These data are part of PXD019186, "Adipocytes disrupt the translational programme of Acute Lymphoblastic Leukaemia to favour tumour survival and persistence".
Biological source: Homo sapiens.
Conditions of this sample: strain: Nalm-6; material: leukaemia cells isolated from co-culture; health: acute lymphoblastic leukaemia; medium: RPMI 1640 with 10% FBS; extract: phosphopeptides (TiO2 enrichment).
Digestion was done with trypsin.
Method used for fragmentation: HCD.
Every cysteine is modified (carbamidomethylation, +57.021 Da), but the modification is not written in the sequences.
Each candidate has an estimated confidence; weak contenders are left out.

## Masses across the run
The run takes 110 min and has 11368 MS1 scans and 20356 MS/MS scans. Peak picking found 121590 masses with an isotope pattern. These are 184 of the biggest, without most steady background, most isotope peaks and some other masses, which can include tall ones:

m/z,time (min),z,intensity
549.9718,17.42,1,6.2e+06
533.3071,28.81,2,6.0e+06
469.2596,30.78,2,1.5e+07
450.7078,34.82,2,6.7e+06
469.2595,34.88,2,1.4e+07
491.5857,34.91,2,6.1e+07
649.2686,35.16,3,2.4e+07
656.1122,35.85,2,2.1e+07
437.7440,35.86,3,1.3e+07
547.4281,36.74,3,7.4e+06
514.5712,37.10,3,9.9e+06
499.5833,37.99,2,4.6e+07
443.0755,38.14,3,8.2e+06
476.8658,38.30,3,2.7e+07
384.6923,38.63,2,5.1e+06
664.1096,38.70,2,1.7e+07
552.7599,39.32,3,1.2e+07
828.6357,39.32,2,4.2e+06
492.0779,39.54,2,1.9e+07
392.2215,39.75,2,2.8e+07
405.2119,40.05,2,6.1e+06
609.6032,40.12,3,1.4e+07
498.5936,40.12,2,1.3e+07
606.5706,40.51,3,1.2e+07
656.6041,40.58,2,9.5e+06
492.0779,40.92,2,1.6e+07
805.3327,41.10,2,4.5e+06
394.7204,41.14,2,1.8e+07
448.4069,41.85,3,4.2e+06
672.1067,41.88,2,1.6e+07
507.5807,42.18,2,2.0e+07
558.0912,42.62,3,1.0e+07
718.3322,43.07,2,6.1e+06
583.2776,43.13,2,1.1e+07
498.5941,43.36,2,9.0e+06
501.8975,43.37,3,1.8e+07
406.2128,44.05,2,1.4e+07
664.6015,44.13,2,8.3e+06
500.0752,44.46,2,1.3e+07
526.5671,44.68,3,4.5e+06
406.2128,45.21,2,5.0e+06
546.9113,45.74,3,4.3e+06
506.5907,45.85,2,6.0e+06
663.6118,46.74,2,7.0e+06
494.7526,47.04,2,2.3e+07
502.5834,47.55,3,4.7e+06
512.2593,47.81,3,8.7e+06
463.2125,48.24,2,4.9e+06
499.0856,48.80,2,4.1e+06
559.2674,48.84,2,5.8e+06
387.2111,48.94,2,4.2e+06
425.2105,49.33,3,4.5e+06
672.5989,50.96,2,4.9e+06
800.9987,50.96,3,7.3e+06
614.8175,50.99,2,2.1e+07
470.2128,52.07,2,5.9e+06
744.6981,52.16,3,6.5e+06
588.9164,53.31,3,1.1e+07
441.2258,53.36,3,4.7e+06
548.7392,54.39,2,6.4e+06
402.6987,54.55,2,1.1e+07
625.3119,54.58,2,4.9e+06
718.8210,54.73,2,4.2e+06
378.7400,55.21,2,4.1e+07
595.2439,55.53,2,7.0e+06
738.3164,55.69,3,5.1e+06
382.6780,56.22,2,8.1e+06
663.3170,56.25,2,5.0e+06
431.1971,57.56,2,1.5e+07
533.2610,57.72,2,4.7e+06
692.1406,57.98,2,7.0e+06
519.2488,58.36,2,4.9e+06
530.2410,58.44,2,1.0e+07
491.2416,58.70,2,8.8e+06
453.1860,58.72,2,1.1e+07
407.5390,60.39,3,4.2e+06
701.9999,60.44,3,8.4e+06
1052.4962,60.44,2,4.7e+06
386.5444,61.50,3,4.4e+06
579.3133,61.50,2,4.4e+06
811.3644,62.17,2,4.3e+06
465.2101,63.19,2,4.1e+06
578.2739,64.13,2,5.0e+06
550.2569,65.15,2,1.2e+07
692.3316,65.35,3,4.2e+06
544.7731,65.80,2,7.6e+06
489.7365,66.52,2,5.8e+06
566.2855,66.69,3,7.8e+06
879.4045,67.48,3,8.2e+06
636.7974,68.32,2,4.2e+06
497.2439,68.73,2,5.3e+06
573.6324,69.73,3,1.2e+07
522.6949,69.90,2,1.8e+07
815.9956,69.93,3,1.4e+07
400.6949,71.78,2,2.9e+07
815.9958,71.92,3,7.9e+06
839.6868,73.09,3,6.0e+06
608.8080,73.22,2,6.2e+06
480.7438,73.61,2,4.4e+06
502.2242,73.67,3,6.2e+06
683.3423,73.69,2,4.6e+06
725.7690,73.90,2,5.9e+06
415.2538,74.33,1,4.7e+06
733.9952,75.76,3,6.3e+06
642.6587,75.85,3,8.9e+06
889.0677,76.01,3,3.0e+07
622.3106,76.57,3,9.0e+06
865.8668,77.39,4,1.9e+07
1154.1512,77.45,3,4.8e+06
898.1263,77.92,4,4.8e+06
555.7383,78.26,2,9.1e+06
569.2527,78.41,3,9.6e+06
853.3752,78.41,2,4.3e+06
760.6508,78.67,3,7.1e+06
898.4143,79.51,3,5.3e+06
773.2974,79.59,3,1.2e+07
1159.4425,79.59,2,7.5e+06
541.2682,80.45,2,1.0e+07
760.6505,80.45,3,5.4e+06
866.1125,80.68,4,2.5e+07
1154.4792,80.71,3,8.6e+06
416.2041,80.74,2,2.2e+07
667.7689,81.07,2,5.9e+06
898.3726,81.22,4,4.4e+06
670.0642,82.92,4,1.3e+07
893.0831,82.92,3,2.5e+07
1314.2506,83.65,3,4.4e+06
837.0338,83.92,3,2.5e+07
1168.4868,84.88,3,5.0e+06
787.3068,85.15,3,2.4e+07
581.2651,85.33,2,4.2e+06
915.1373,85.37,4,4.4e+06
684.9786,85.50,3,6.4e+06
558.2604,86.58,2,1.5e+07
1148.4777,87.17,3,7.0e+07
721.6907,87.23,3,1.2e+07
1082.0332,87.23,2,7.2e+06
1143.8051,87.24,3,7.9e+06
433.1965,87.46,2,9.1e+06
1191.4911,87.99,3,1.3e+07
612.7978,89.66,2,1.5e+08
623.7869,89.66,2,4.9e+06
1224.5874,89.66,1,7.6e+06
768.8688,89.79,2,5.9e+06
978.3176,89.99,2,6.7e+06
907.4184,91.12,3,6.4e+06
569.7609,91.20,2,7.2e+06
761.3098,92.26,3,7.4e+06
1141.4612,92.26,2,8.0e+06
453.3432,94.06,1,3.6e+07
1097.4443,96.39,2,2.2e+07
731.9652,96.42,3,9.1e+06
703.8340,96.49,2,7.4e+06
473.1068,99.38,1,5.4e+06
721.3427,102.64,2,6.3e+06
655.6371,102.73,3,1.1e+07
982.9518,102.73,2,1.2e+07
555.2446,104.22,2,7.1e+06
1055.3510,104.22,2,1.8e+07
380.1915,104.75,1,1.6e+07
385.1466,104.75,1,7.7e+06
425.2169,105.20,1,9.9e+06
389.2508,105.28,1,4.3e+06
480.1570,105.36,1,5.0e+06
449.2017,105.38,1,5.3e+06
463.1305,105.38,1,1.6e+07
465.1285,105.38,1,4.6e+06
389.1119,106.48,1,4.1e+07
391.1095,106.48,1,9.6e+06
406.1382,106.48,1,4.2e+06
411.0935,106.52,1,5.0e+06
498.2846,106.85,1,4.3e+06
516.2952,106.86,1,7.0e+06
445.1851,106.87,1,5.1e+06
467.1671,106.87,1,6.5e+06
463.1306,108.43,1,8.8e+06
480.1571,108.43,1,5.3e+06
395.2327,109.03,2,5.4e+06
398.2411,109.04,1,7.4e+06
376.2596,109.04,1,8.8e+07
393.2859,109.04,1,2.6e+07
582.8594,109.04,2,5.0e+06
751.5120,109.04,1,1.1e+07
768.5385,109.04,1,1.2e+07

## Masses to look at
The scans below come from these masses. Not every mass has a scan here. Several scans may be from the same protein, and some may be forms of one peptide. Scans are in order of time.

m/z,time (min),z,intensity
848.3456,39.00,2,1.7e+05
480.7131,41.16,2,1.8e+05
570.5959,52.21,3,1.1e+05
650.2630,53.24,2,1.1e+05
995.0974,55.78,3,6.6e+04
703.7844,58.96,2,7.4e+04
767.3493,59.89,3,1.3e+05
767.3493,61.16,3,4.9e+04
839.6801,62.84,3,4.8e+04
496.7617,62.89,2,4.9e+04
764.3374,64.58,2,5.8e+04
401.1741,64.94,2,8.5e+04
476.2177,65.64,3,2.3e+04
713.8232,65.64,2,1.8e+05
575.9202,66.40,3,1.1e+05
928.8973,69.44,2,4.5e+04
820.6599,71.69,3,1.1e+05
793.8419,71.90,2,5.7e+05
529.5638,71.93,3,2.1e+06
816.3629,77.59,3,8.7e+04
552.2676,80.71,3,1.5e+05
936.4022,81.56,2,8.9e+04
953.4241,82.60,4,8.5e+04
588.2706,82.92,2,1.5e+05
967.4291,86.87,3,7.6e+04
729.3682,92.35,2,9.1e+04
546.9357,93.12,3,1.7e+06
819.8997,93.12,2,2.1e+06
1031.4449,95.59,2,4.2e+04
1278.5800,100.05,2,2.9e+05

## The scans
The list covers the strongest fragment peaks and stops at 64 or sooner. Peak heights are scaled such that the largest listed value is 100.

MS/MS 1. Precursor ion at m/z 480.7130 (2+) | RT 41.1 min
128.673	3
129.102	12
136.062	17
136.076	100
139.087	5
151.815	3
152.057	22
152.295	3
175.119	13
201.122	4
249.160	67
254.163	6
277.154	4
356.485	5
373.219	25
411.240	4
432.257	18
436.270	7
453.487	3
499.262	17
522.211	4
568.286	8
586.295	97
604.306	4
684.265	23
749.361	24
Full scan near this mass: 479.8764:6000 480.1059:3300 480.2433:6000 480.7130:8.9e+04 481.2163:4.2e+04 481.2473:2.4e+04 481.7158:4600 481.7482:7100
Identified fragments: y1 175.119; y3 373.219; y6 684.265; b2 277.154; y4-18 522.211; y5-98 499.262; y6-98 586.295; y7-98 749.361; a2 249.160; imm(Y) 136.076
Potential peptides:
#1 LYSGS[+79.9663]PTR: probable

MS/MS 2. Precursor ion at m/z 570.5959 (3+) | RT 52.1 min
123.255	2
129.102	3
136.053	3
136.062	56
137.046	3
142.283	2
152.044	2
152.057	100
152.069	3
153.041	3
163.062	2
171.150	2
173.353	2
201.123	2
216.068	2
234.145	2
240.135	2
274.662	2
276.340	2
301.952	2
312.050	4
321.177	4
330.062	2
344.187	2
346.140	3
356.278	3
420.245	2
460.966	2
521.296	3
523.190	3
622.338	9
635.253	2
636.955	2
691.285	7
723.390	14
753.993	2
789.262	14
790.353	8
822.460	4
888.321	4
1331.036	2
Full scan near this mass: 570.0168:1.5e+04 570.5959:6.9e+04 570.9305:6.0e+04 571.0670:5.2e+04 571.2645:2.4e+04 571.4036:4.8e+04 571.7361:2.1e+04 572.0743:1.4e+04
Identified fragments: y2 234.145; y3 321.177; y4 420.245; y5 521.296; y6 622.338; y7 723.390; y8 822.460; b7 789.262; b8 888.321; y1-18 129.102; b5-98 523.190; b7-98 691.285; b7-98^2 346.140; b8-98 790.353
Potential peptides:
#1 SDNHS[+79.9663]PAVVTTTVSSK: probable
#2 S[+79.9663]DNHSPAVVTTTVSSK: unlikely

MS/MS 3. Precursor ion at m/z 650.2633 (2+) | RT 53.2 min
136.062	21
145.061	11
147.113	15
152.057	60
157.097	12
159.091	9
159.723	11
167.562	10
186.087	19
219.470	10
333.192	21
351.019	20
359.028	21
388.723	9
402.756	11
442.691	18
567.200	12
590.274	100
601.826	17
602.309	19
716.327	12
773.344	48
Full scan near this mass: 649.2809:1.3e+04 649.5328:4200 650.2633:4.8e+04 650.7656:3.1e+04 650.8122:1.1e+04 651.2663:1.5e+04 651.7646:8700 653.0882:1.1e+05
Identified fragments: y1 147.113; y2 333.192; y4 590.274; b2 157.097; y6-98 716.327; y7-98 773.344; internal GS 145.061; internal GQ 186.087; imm(W) 159.091
Potential peptides:
#1 VGSGQGGS[+79.9663]PCWK: confident

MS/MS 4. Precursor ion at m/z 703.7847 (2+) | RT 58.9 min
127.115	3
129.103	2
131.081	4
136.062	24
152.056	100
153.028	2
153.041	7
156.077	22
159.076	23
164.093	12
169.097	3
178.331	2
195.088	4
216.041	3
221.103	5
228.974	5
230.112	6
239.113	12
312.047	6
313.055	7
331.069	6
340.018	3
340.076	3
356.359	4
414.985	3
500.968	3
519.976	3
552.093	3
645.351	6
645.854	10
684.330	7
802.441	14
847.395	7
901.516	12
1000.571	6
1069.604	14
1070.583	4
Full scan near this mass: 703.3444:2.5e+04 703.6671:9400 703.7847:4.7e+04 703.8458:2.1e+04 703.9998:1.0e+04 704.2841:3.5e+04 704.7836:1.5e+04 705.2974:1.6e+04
Identified fragments: y1 156.077; y6 684.330; y7 847.395; b2 159.076; b3 230.112; a2 131.081
Potential peptides:
#1 TGAS[+79.9663]YYGEQTLH: possible
#2 TGASY[+79.9663]YGEQTLH: possible

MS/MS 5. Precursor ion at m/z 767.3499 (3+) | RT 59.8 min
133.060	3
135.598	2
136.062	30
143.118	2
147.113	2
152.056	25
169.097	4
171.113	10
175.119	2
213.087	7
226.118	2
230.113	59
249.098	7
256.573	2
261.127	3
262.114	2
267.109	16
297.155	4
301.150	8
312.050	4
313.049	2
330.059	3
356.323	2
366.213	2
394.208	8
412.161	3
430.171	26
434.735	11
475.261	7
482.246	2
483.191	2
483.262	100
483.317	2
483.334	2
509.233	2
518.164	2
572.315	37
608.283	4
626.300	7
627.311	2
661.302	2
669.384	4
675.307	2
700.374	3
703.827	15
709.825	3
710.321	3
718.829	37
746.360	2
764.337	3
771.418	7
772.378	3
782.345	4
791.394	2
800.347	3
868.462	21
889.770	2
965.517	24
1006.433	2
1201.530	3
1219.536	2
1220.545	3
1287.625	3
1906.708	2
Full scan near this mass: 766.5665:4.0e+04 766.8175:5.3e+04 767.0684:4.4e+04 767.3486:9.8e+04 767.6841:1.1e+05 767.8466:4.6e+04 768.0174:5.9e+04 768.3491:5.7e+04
Identified fragments: y1 175.119; y5 475.261; y6 572.315; y7 700.374; y8 771.418; y9 868.462; y9^2 434.735; y10 965.517; y10^2 483.262; b2 267.109; b3 430.171; b2-18 249.098; b3-18 412.161; b5-18 608.283; b7-18 782.345; internal PA 169.097; internal QP 226.118; internal PAQ 297.155; internal GGVS 301.150; internal PPAQ 394.208
Potential peptides:
#1 EHYPVSSPSS[+79.9663]PSPPAQPGGVSR: possible
#2 EHYPVSSPS[+79.9663]SPSPPAQPGGVSR: unlikely
#3 EHYPVSSPSSPS[+79.9663]PPAQPGGVSR: unlikely

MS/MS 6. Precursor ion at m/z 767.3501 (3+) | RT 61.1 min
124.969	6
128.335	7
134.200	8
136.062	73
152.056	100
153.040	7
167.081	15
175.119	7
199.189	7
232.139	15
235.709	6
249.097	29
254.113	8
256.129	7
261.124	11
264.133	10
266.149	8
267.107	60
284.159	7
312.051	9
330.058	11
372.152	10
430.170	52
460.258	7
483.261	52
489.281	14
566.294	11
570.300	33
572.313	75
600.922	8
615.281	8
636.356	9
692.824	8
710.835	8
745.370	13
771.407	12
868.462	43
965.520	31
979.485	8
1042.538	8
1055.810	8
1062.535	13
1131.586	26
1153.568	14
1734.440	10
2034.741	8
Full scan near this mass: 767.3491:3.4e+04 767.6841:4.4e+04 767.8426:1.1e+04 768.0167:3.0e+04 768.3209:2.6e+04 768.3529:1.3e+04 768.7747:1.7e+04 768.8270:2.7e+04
Identified fragments: y1 175.119; y6 572.313; y8 771.407; y9 868.462; y10 965.520; y10^2 483.261; y12^2 615.281; b2 267.107; b3 430.170; y12-98 1131.586; y12-98^2 566.294; y16-98^2 745.370; b2-18 249.097; internal YP 261.124; internal PPA 266.149; internal PVS 284.159
Potential peptides:
#1 EHYPVSSPSSPS[+79.9663]PPAQPGGVSR: likely
#2 EHYPVSSPSS[+79.9663]PSPPAQPGGVSR: unlikely

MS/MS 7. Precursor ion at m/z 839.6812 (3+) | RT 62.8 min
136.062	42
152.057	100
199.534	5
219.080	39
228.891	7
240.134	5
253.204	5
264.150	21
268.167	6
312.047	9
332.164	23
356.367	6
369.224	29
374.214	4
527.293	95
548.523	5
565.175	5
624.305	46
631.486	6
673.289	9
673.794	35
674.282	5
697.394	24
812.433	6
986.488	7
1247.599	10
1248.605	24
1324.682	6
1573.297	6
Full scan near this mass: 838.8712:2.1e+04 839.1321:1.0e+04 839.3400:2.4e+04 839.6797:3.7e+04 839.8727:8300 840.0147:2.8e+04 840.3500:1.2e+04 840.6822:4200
Identified fragments: y5 527.293; y5^2 264.150; y7 697.394; y8 812.433; y10 986.488; internal GIP 268.167
Potential peptides:
#1 KSNCLGTDEDS[+79.9663]QDSSDGIPSAPR isolated at M+1: unlikely
#2 KS[+79.9663]NCLGTDEDSQDSSDGIPSAPR isolated at M+1: unlikely
#3 KSNCLGT[+79.9663]DEDSQDSSDGIPSAPR isolated at M+1: unlikely

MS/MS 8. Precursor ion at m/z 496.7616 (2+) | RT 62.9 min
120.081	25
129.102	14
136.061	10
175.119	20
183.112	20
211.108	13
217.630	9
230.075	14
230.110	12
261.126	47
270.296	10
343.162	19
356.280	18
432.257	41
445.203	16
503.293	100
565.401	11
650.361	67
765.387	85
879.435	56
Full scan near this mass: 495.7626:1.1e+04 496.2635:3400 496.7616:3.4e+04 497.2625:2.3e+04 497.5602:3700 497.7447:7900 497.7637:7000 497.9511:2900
Identified fragments: y1 175.119; y4 432.257; y5 503.293; y6 650.361; y9 879.435; b4 343.162; b2-18 211.108; internal DGG 230.075; imm(F) 120.081
Potential peptides:
#1 LDGGFAAVSR: confident

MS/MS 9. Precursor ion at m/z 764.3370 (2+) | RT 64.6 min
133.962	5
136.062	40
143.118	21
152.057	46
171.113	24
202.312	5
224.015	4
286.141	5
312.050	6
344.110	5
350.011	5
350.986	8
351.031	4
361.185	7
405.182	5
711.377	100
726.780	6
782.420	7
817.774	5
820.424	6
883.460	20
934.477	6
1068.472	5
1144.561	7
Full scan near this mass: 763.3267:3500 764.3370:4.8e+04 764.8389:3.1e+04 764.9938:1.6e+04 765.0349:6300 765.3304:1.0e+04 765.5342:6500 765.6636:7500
Identified fragments: y3 361.185; y7^2 405.182; y10 1068.472; b2 171.113; b3 286.141; y7-98 711.377; y8-98 782.420; y9-98 883.460; y12-98 1144.561; a2 143.118
Potential peptides:
#1 GLDSSSTAPS[+79.9663]ALGER: confident

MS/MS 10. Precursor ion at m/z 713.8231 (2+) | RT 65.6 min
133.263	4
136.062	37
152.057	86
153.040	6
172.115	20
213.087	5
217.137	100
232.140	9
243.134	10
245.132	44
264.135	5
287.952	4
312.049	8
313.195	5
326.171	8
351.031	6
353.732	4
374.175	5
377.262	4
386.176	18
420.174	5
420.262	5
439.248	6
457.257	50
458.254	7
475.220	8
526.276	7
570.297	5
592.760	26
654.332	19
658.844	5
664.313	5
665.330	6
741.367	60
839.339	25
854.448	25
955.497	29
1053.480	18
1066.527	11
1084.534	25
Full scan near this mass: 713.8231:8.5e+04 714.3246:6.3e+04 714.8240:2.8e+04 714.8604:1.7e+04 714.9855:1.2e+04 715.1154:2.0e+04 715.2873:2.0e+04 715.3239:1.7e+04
Identified fragments: y2 232.140; y4 457.257; y7 839.339; y7^2 420.174; y9 1053.480; b2 245.132; b3 374.175; b4 475.220; y5-98 526.276; y6-98 654.332; y7-98 741.367; y8-98 854.448; y9-98 955.497; y10-98 1084.534; b5-18 570.297; a2 217.137; internal LE 243.134
Potential peptides:
#1 MLETLSQS[+79.9663]PQGR: confident

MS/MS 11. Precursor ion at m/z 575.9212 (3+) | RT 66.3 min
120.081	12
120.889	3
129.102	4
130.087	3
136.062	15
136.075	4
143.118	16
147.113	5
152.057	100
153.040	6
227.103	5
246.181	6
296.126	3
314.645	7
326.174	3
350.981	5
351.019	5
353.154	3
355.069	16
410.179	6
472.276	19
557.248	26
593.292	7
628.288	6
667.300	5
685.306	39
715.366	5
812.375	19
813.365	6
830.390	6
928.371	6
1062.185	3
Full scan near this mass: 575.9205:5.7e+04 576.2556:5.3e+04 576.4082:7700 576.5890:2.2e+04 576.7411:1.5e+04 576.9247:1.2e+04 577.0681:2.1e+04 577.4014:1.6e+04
Identified fragments: y1 147.113; y2 246.181; y4 472.276; y8 928.371; b4 353.154; b5 410.179; b6 557.248; b7 628.288; b7^2 314.645; b8 685.306; y1-18 129.102; y1-17 130.087; y7-98 715.366; y8-98 830.390; b8-18 667.300; internal PE 227.103; internal PEV 326.174; imm(F) 120.081
Potential peptides:
#1 HGGTGFAGIDSSS[+79.9663]PEVK: possible
#2 HGGTGFAGIDSS[+79.9663]SPEVK: unlikely
#3 HGGTGFAGIDS[+79.9663]SSPEVK: unlikely

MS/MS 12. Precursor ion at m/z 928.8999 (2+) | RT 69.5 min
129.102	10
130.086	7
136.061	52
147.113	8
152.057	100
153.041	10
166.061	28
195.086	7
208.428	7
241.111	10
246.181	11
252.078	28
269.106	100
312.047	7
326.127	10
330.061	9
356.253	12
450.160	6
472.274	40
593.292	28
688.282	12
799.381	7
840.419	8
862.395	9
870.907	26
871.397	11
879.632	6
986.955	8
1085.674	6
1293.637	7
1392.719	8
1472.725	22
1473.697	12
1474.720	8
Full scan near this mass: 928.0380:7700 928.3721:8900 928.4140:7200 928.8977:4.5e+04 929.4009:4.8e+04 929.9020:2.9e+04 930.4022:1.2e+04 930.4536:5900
Identified fragments: y1 147.113; y2 246.181; y4 472.274; b2 269.106; b3 326.127; b7 688.282; y1-18 129.102; y1-17 130.086; a2 241.111
Potential peptides:
#1 MHGGTGFAGIDSSS[+79.9663]PEVK: possible
#2 MHGGTGFAGIDS[+79.9663]SSPEVK: unlikely
#3 MHGGTGFAGIDSS[+79.9663]SPEVK: unlikely

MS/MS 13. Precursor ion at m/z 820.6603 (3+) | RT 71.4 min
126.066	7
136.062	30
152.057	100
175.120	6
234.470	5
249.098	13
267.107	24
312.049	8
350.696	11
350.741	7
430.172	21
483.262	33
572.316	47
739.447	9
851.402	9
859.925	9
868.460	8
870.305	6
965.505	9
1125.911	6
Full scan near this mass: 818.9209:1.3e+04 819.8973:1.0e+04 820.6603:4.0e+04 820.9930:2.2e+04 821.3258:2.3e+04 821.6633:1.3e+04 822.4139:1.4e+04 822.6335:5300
Identified fragments: y1 175.120; y6 572.316; y7^2 350.696; y9 868.460; y10 965.505; y10^2 483.262; b2 267.107; b3 430.172; b2-18 249.098
Potential peptides:
#1 EHYPVSS[+79.9663]PSS[+79.9663]PS[+79.9663]PPAQPGGVSR: unlikely
#2 EHYPVS[+79.9663]S[+79.9663]PSS[+79.9663]PSPPAQPGGVSR: unlikely
#3 EHYPVSS[+79.9663]PS[+79.9663]S[+79.9663]PSPPAQPGGVSR: unlikely
#4 EHYPVS[+79.9663]SPSS[+79.9663]PS[+79.9663]PPAQPGGVSR: unlikely

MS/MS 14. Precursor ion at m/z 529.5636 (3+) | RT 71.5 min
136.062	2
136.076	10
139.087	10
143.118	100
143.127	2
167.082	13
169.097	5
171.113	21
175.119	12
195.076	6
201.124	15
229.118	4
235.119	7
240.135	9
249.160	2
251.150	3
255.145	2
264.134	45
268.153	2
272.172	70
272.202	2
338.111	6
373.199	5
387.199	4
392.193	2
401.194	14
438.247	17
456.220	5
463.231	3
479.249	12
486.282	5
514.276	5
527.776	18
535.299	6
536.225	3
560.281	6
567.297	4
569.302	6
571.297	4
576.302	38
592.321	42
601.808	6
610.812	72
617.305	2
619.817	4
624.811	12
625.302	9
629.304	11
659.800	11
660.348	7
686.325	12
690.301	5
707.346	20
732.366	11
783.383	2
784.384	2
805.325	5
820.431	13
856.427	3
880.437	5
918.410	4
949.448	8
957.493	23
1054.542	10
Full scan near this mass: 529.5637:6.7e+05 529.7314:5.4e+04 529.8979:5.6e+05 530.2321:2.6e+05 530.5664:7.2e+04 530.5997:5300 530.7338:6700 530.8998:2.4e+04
Identified fragments: y1 175.119; y2 272.172; y4 536.225; y6 690.301; y7 805.325; y8 918.410; b2 171.113; b3 338.111; y2-17 255.145; y4-98 438.247; y5-98 535.299; y5-98^2 268.153; y6-98 592.321; y7-98 707.346; y8-98 820.431; y9-98 957.493; y9-98^2 479.249; y10-98 1054.542; y10-98^2 527.776; y11-98^2 576.302; y12-98^2 659.800; b3-98 240.135; b6-98 571.297; b9-98 856.427; a2 143.118; internal LD-28 201.124; internal LD 229.118; internal PH 235.119; internal HL 251.150; internal PHLD 463.231; internal PPHLD 560.281; internal PPHLDG 617.305
Potential peptides:
#1 AVS[+79.9663]PPHLDGPPS[+79.9663]PR: confident

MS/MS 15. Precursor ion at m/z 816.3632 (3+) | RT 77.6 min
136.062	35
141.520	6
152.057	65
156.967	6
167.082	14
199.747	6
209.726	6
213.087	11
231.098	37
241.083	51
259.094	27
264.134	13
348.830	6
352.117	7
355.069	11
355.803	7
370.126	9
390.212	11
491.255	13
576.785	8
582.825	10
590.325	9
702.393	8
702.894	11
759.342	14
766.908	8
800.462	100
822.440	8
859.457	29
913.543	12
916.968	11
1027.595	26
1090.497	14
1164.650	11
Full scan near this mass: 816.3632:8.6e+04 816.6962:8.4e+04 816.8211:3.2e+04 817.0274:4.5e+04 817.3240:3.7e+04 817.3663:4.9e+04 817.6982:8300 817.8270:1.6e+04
Identified fragments: y3 390.212; y4 491.255; y5 590.325; y7 800.462; y8 913.543; y9 1027.595; y10 1164.650; y10^2 582.825; b2 259.094; y13-98^2 702.393; y14-98^2 766.908; y16-98^2 859.457; y17-98^2 916.968; b2-18 241.083; b3-18 370.126; a2 231.098; y13-98^2 13C 702.894
Potential peptides:
#1 EEEEDGQEGS[+79.9663]IHNLPLVTSQR: confident

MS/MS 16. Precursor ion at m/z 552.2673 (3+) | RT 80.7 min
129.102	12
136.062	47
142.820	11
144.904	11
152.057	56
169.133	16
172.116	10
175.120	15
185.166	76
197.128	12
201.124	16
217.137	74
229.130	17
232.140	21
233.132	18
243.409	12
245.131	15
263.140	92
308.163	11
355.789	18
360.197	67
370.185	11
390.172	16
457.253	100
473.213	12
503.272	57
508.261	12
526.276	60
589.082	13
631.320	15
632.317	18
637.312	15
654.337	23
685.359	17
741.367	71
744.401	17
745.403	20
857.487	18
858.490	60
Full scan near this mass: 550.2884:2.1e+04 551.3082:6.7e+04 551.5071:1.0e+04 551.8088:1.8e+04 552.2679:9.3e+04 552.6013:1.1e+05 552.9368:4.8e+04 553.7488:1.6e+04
Identified fragments: nothing assigned
Potential peptides: not identified

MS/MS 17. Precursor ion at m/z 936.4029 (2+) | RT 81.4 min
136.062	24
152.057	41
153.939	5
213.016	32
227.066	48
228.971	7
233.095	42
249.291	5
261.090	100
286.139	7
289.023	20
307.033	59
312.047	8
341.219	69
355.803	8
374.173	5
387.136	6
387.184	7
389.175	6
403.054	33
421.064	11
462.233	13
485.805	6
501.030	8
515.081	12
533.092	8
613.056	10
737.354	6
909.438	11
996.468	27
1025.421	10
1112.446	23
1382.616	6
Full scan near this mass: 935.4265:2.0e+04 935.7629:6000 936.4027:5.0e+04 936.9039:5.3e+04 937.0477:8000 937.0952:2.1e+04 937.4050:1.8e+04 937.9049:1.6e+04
Identified fragments: y3 341.219; y9 1025.421; y10 1112.446; b2 261.090; b3 374.173; a2 233.095; internal IGD 286.139
Potential peptides:
#1 MEIGDTLSTAEESS[+79.9663]PPK: likely
#2 MEIGDTLSTAEES[+79.9663]SPPK: unlikely

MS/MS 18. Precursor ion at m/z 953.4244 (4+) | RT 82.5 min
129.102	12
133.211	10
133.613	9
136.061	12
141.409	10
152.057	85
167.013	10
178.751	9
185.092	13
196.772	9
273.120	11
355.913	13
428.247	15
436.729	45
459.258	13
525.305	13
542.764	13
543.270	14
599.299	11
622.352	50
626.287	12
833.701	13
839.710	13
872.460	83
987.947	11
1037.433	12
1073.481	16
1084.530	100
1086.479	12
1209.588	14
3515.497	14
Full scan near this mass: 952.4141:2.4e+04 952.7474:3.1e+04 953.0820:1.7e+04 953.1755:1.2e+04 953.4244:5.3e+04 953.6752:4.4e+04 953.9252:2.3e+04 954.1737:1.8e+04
Identified fragments: nothing assigned
Potential peptides: unidentified

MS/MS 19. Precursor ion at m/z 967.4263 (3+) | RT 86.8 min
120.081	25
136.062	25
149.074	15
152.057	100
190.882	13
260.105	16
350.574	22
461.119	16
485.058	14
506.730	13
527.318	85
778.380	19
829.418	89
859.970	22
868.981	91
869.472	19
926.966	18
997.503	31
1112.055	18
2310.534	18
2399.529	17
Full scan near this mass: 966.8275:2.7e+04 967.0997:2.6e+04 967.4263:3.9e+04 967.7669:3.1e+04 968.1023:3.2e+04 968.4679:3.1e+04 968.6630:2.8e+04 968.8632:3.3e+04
Identified fragments: y8 829.418; y10 997.503; b2 260.105; y16-98^2 778.380; y19-98^2 926.966; y23-98^2 1112.055; imm(F) 120.081
Potential peptides:
#1 MQNGFGSPEPSLPGTPHS[+79.9663]PAPPSGGTWK isolated at M+2: possible
#2 MQNGFGSPEPSLPGT[+79.9663]PHSPAPPSGGTWK isolated at M+2: unlikely

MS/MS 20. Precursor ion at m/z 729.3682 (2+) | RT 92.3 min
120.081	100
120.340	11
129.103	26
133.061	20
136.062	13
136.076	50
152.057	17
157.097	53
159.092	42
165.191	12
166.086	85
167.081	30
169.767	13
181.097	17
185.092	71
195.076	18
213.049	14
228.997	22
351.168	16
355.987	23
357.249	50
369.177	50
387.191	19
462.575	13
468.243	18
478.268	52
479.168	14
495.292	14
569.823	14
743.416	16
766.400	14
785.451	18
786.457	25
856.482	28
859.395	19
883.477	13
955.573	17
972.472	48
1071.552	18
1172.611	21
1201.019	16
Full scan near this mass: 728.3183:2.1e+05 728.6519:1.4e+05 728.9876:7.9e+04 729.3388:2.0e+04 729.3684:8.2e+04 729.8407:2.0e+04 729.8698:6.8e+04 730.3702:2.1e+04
Identified fragments: y3 357.249; y7 859.395; y8 972.472; y9 1071.552; y10 1172.611; b2 185.092; b4 387.191; y1-18 129.103; b2-18 167.081; b4-18 369.177; b5-18 468.243; a2 157.097; imm(F) 120.081
Potential peptides:
#1 SPTTVLFTSS[+79.9663]PIK: possible
#2 SPTTVLFTS[+79.9663]SPIK: unlikely
#3 SPTTVLFT[+79.9663]SSPIK: unlikely

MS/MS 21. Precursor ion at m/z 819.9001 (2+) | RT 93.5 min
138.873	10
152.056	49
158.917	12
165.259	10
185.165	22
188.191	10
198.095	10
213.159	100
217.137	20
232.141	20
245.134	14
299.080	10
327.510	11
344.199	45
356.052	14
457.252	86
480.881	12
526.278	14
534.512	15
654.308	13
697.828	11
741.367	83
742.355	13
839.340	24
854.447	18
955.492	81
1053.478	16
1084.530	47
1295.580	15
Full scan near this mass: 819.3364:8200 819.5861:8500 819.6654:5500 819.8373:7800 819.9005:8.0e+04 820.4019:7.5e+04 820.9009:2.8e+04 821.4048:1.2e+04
Relative to scan 10, this peptide measures about 212.15 Da heavier. Shared peaks include that scan's y2, y4, y7 and y9.
Identified fragments: y2 232.141; y4 457.252; y7 839.340; y9 1053.478; b2 213.159; b3 344.199; y5-98 526.278; y7-98 741.367; y8-98 854.447; y9-98 955.492; y10-98 1084.530; a2 185.165
Potential peptides:
#1 LVMLETLSQS[+79.9663]PQGR: probable

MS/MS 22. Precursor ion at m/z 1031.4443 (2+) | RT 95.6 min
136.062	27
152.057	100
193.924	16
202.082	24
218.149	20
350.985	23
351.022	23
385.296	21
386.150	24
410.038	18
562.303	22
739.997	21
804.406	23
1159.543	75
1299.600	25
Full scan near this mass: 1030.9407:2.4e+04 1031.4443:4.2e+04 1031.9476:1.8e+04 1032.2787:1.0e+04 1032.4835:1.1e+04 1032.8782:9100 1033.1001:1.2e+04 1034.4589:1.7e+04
Identified fragments: y2 218.149; y5 562.303; y7 804.406; y10 1159.543; y12-98 1299.600; b4-18 386.150; internal SN 202.082
Potential peptides:
#1 MASNIFGT[+79.9663]PEENQASWAK isolated at M+1: likely
#2 MAS[+79.9663]NIFGTPEENQASWAK isolated at M+1: unlikely

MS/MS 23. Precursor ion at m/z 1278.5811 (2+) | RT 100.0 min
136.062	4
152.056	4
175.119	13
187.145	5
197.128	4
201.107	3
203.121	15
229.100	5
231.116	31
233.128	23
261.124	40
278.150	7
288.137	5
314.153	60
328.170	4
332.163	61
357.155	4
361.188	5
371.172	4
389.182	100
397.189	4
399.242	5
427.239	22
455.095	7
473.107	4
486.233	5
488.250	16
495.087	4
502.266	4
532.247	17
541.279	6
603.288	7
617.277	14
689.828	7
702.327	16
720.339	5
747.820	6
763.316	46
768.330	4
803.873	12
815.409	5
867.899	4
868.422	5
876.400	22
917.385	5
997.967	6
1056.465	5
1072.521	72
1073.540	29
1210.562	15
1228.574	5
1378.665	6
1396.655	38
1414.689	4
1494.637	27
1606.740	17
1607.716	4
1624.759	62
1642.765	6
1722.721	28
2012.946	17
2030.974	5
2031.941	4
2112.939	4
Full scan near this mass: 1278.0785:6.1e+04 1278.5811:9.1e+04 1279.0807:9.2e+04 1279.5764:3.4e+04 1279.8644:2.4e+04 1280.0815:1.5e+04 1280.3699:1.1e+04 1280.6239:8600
Identified fragments: y1 175.119; y5 532.247; y6 603.288; y7 763.316; y8 876.400; y10 1072.521; y14 1494.637; y14^2 747.820; y16 1722.721; b2 231.116; b3 332.163; y12-98 1228.574; y14-98 1396.655; y16-98 1624.759; y17-17^2 917.385; y19-98 2012.946; b3-18 314.153; b4-18 427.239; b7-18 815.409; a2 203.121; internal PV 197.128; internal PM-28 201.107; internal PM 229.100; internal PY-28 233.128; internal PY 261.124; internal PYQ 389.182; internal PMPA 397.189; internal PYQP 486.233; internal IPYQ 502.266; internal PVICA 541.279; internal PYQPM 617.277
Potential peptides:
#1 VMTIPYQPMPASS[+79.9663]PVICAGGQDR isolated at M+1: probable
#2 VMTIPYQPMPAS[+79.9663]SPVICAGGQDR isolated at M+1: unlikely

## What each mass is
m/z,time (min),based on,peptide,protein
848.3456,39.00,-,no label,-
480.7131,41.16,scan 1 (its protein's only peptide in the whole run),LYSGS[+79.9663]PTR,WDR59 (rests on one peptide)
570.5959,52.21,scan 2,SDNHS[+79.9663]PAVVTTTVSSK (site uncertain),ANKRD17
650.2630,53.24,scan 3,VGSGQGGS[+79.9663]PCWK,KMT2B
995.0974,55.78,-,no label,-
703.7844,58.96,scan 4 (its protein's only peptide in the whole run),TGAS[+79.9663]YYGEQTLH (site uncertain),EIF2A (rests on one peptide)
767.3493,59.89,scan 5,EHYPVSSPSS[+79.9663]PSPPAQPGGVSR (site uncertain),ANKRD17
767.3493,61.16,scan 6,EHYPVSSPSSPS[+79.9663]PPAQPGGVSR (site uncertain),ANKRD17
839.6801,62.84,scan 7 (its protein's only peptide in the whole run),KSNCLGTDEDS[+79.9663]QDSSDGIPSAPR isolated at M+1 (only a guess),"KAT5, if the peptide is right (rests on one peptide)"
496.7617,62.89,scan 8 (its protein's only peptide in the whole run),LDGGFAAVSR,METTL17 (rests on one peptide)
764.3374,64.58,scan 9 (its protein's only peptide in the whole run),GLDSSSTAPS[+79.9663]ALGER,PER1 (rests on one peptide)
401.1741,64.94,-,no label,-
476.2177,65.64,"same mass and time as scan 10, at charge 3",MLETLSQS[+79.9663]PQGR,PCBP1
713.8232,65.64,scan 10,MLETLSQS[+79.9663]PQGR,PCBP1
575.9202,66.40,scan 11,HGGTGFAGIDSSS[+79.9663]PEVK (site uncertain),PCBP1
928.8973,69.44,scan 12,MHGGTGFAGIDSSS[+79.9663]PEVK (site uncertain),PCBP1
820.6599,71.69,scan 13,EHYPVSS[+79.9663]PSS[+79.9663]PS[+79.9663]PPAQPGGVSR (only a guess),"ANKRD17, if the peptide is right"
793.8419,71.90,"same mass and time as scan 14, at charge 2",AVS[+79.9663]PPHLDGPPS[+79.9663]PR,PML
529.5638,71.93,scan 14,AVS[+79.9663]PPHLDGPPS[+79.9663]PR,PML
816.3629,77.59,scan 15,EEEEDGQEGS[+79.9663]IHNLPLVTSQR,WDHD1
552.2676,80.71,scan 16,no label,-
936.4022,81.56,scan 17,MEIGDTLSTAEESS[+79.9663]PPK (site uncertain),SETD2
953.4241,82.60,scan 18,no label,-
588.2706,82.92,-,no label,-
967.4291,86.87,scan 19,MQNGFGSPEPSLPGTPHS[+79.9663]PAPPSGGTWK isolated at M+2 (only a guess),"ZNF687, if the peptide is right"
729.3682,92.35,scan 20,SPTTVLFTSS[+79.9663]PIK (site uncertain),RFX7
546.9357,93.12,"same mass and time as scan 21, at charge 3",LVMLETLSQS[+79.9663]PQGR,PCBP1
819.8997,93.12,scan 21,LVMLETLSQS[+79.9663]PQGR,PCBP1
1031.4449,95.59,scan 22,MASNIFGT[+79.9663]PEENQASWAK isolated at M+1 (site uncertain),JPT1
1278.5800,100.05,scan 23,VMTIPYQPMPASS[+79.9663]PVICAGGQDR isolated at M+1 (site uncertain),PCBP1

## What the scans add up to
- Scans 2, 5 and 6: 2 peptides of Ankyrin repeat domain-containing protein 17 (ANKRD17, O75179). These scans cover residues 1635-1650 and 2036-2057 of its 2603 residues. Scan 13 may belong here too.
- Scans 10, 11, 12, 21 and 23: 5 peptides of Poly(rC)-binding protein 1 (PCBP1, Q15365). These scans cover residues 164-200 and 251-268 of its 356 residues.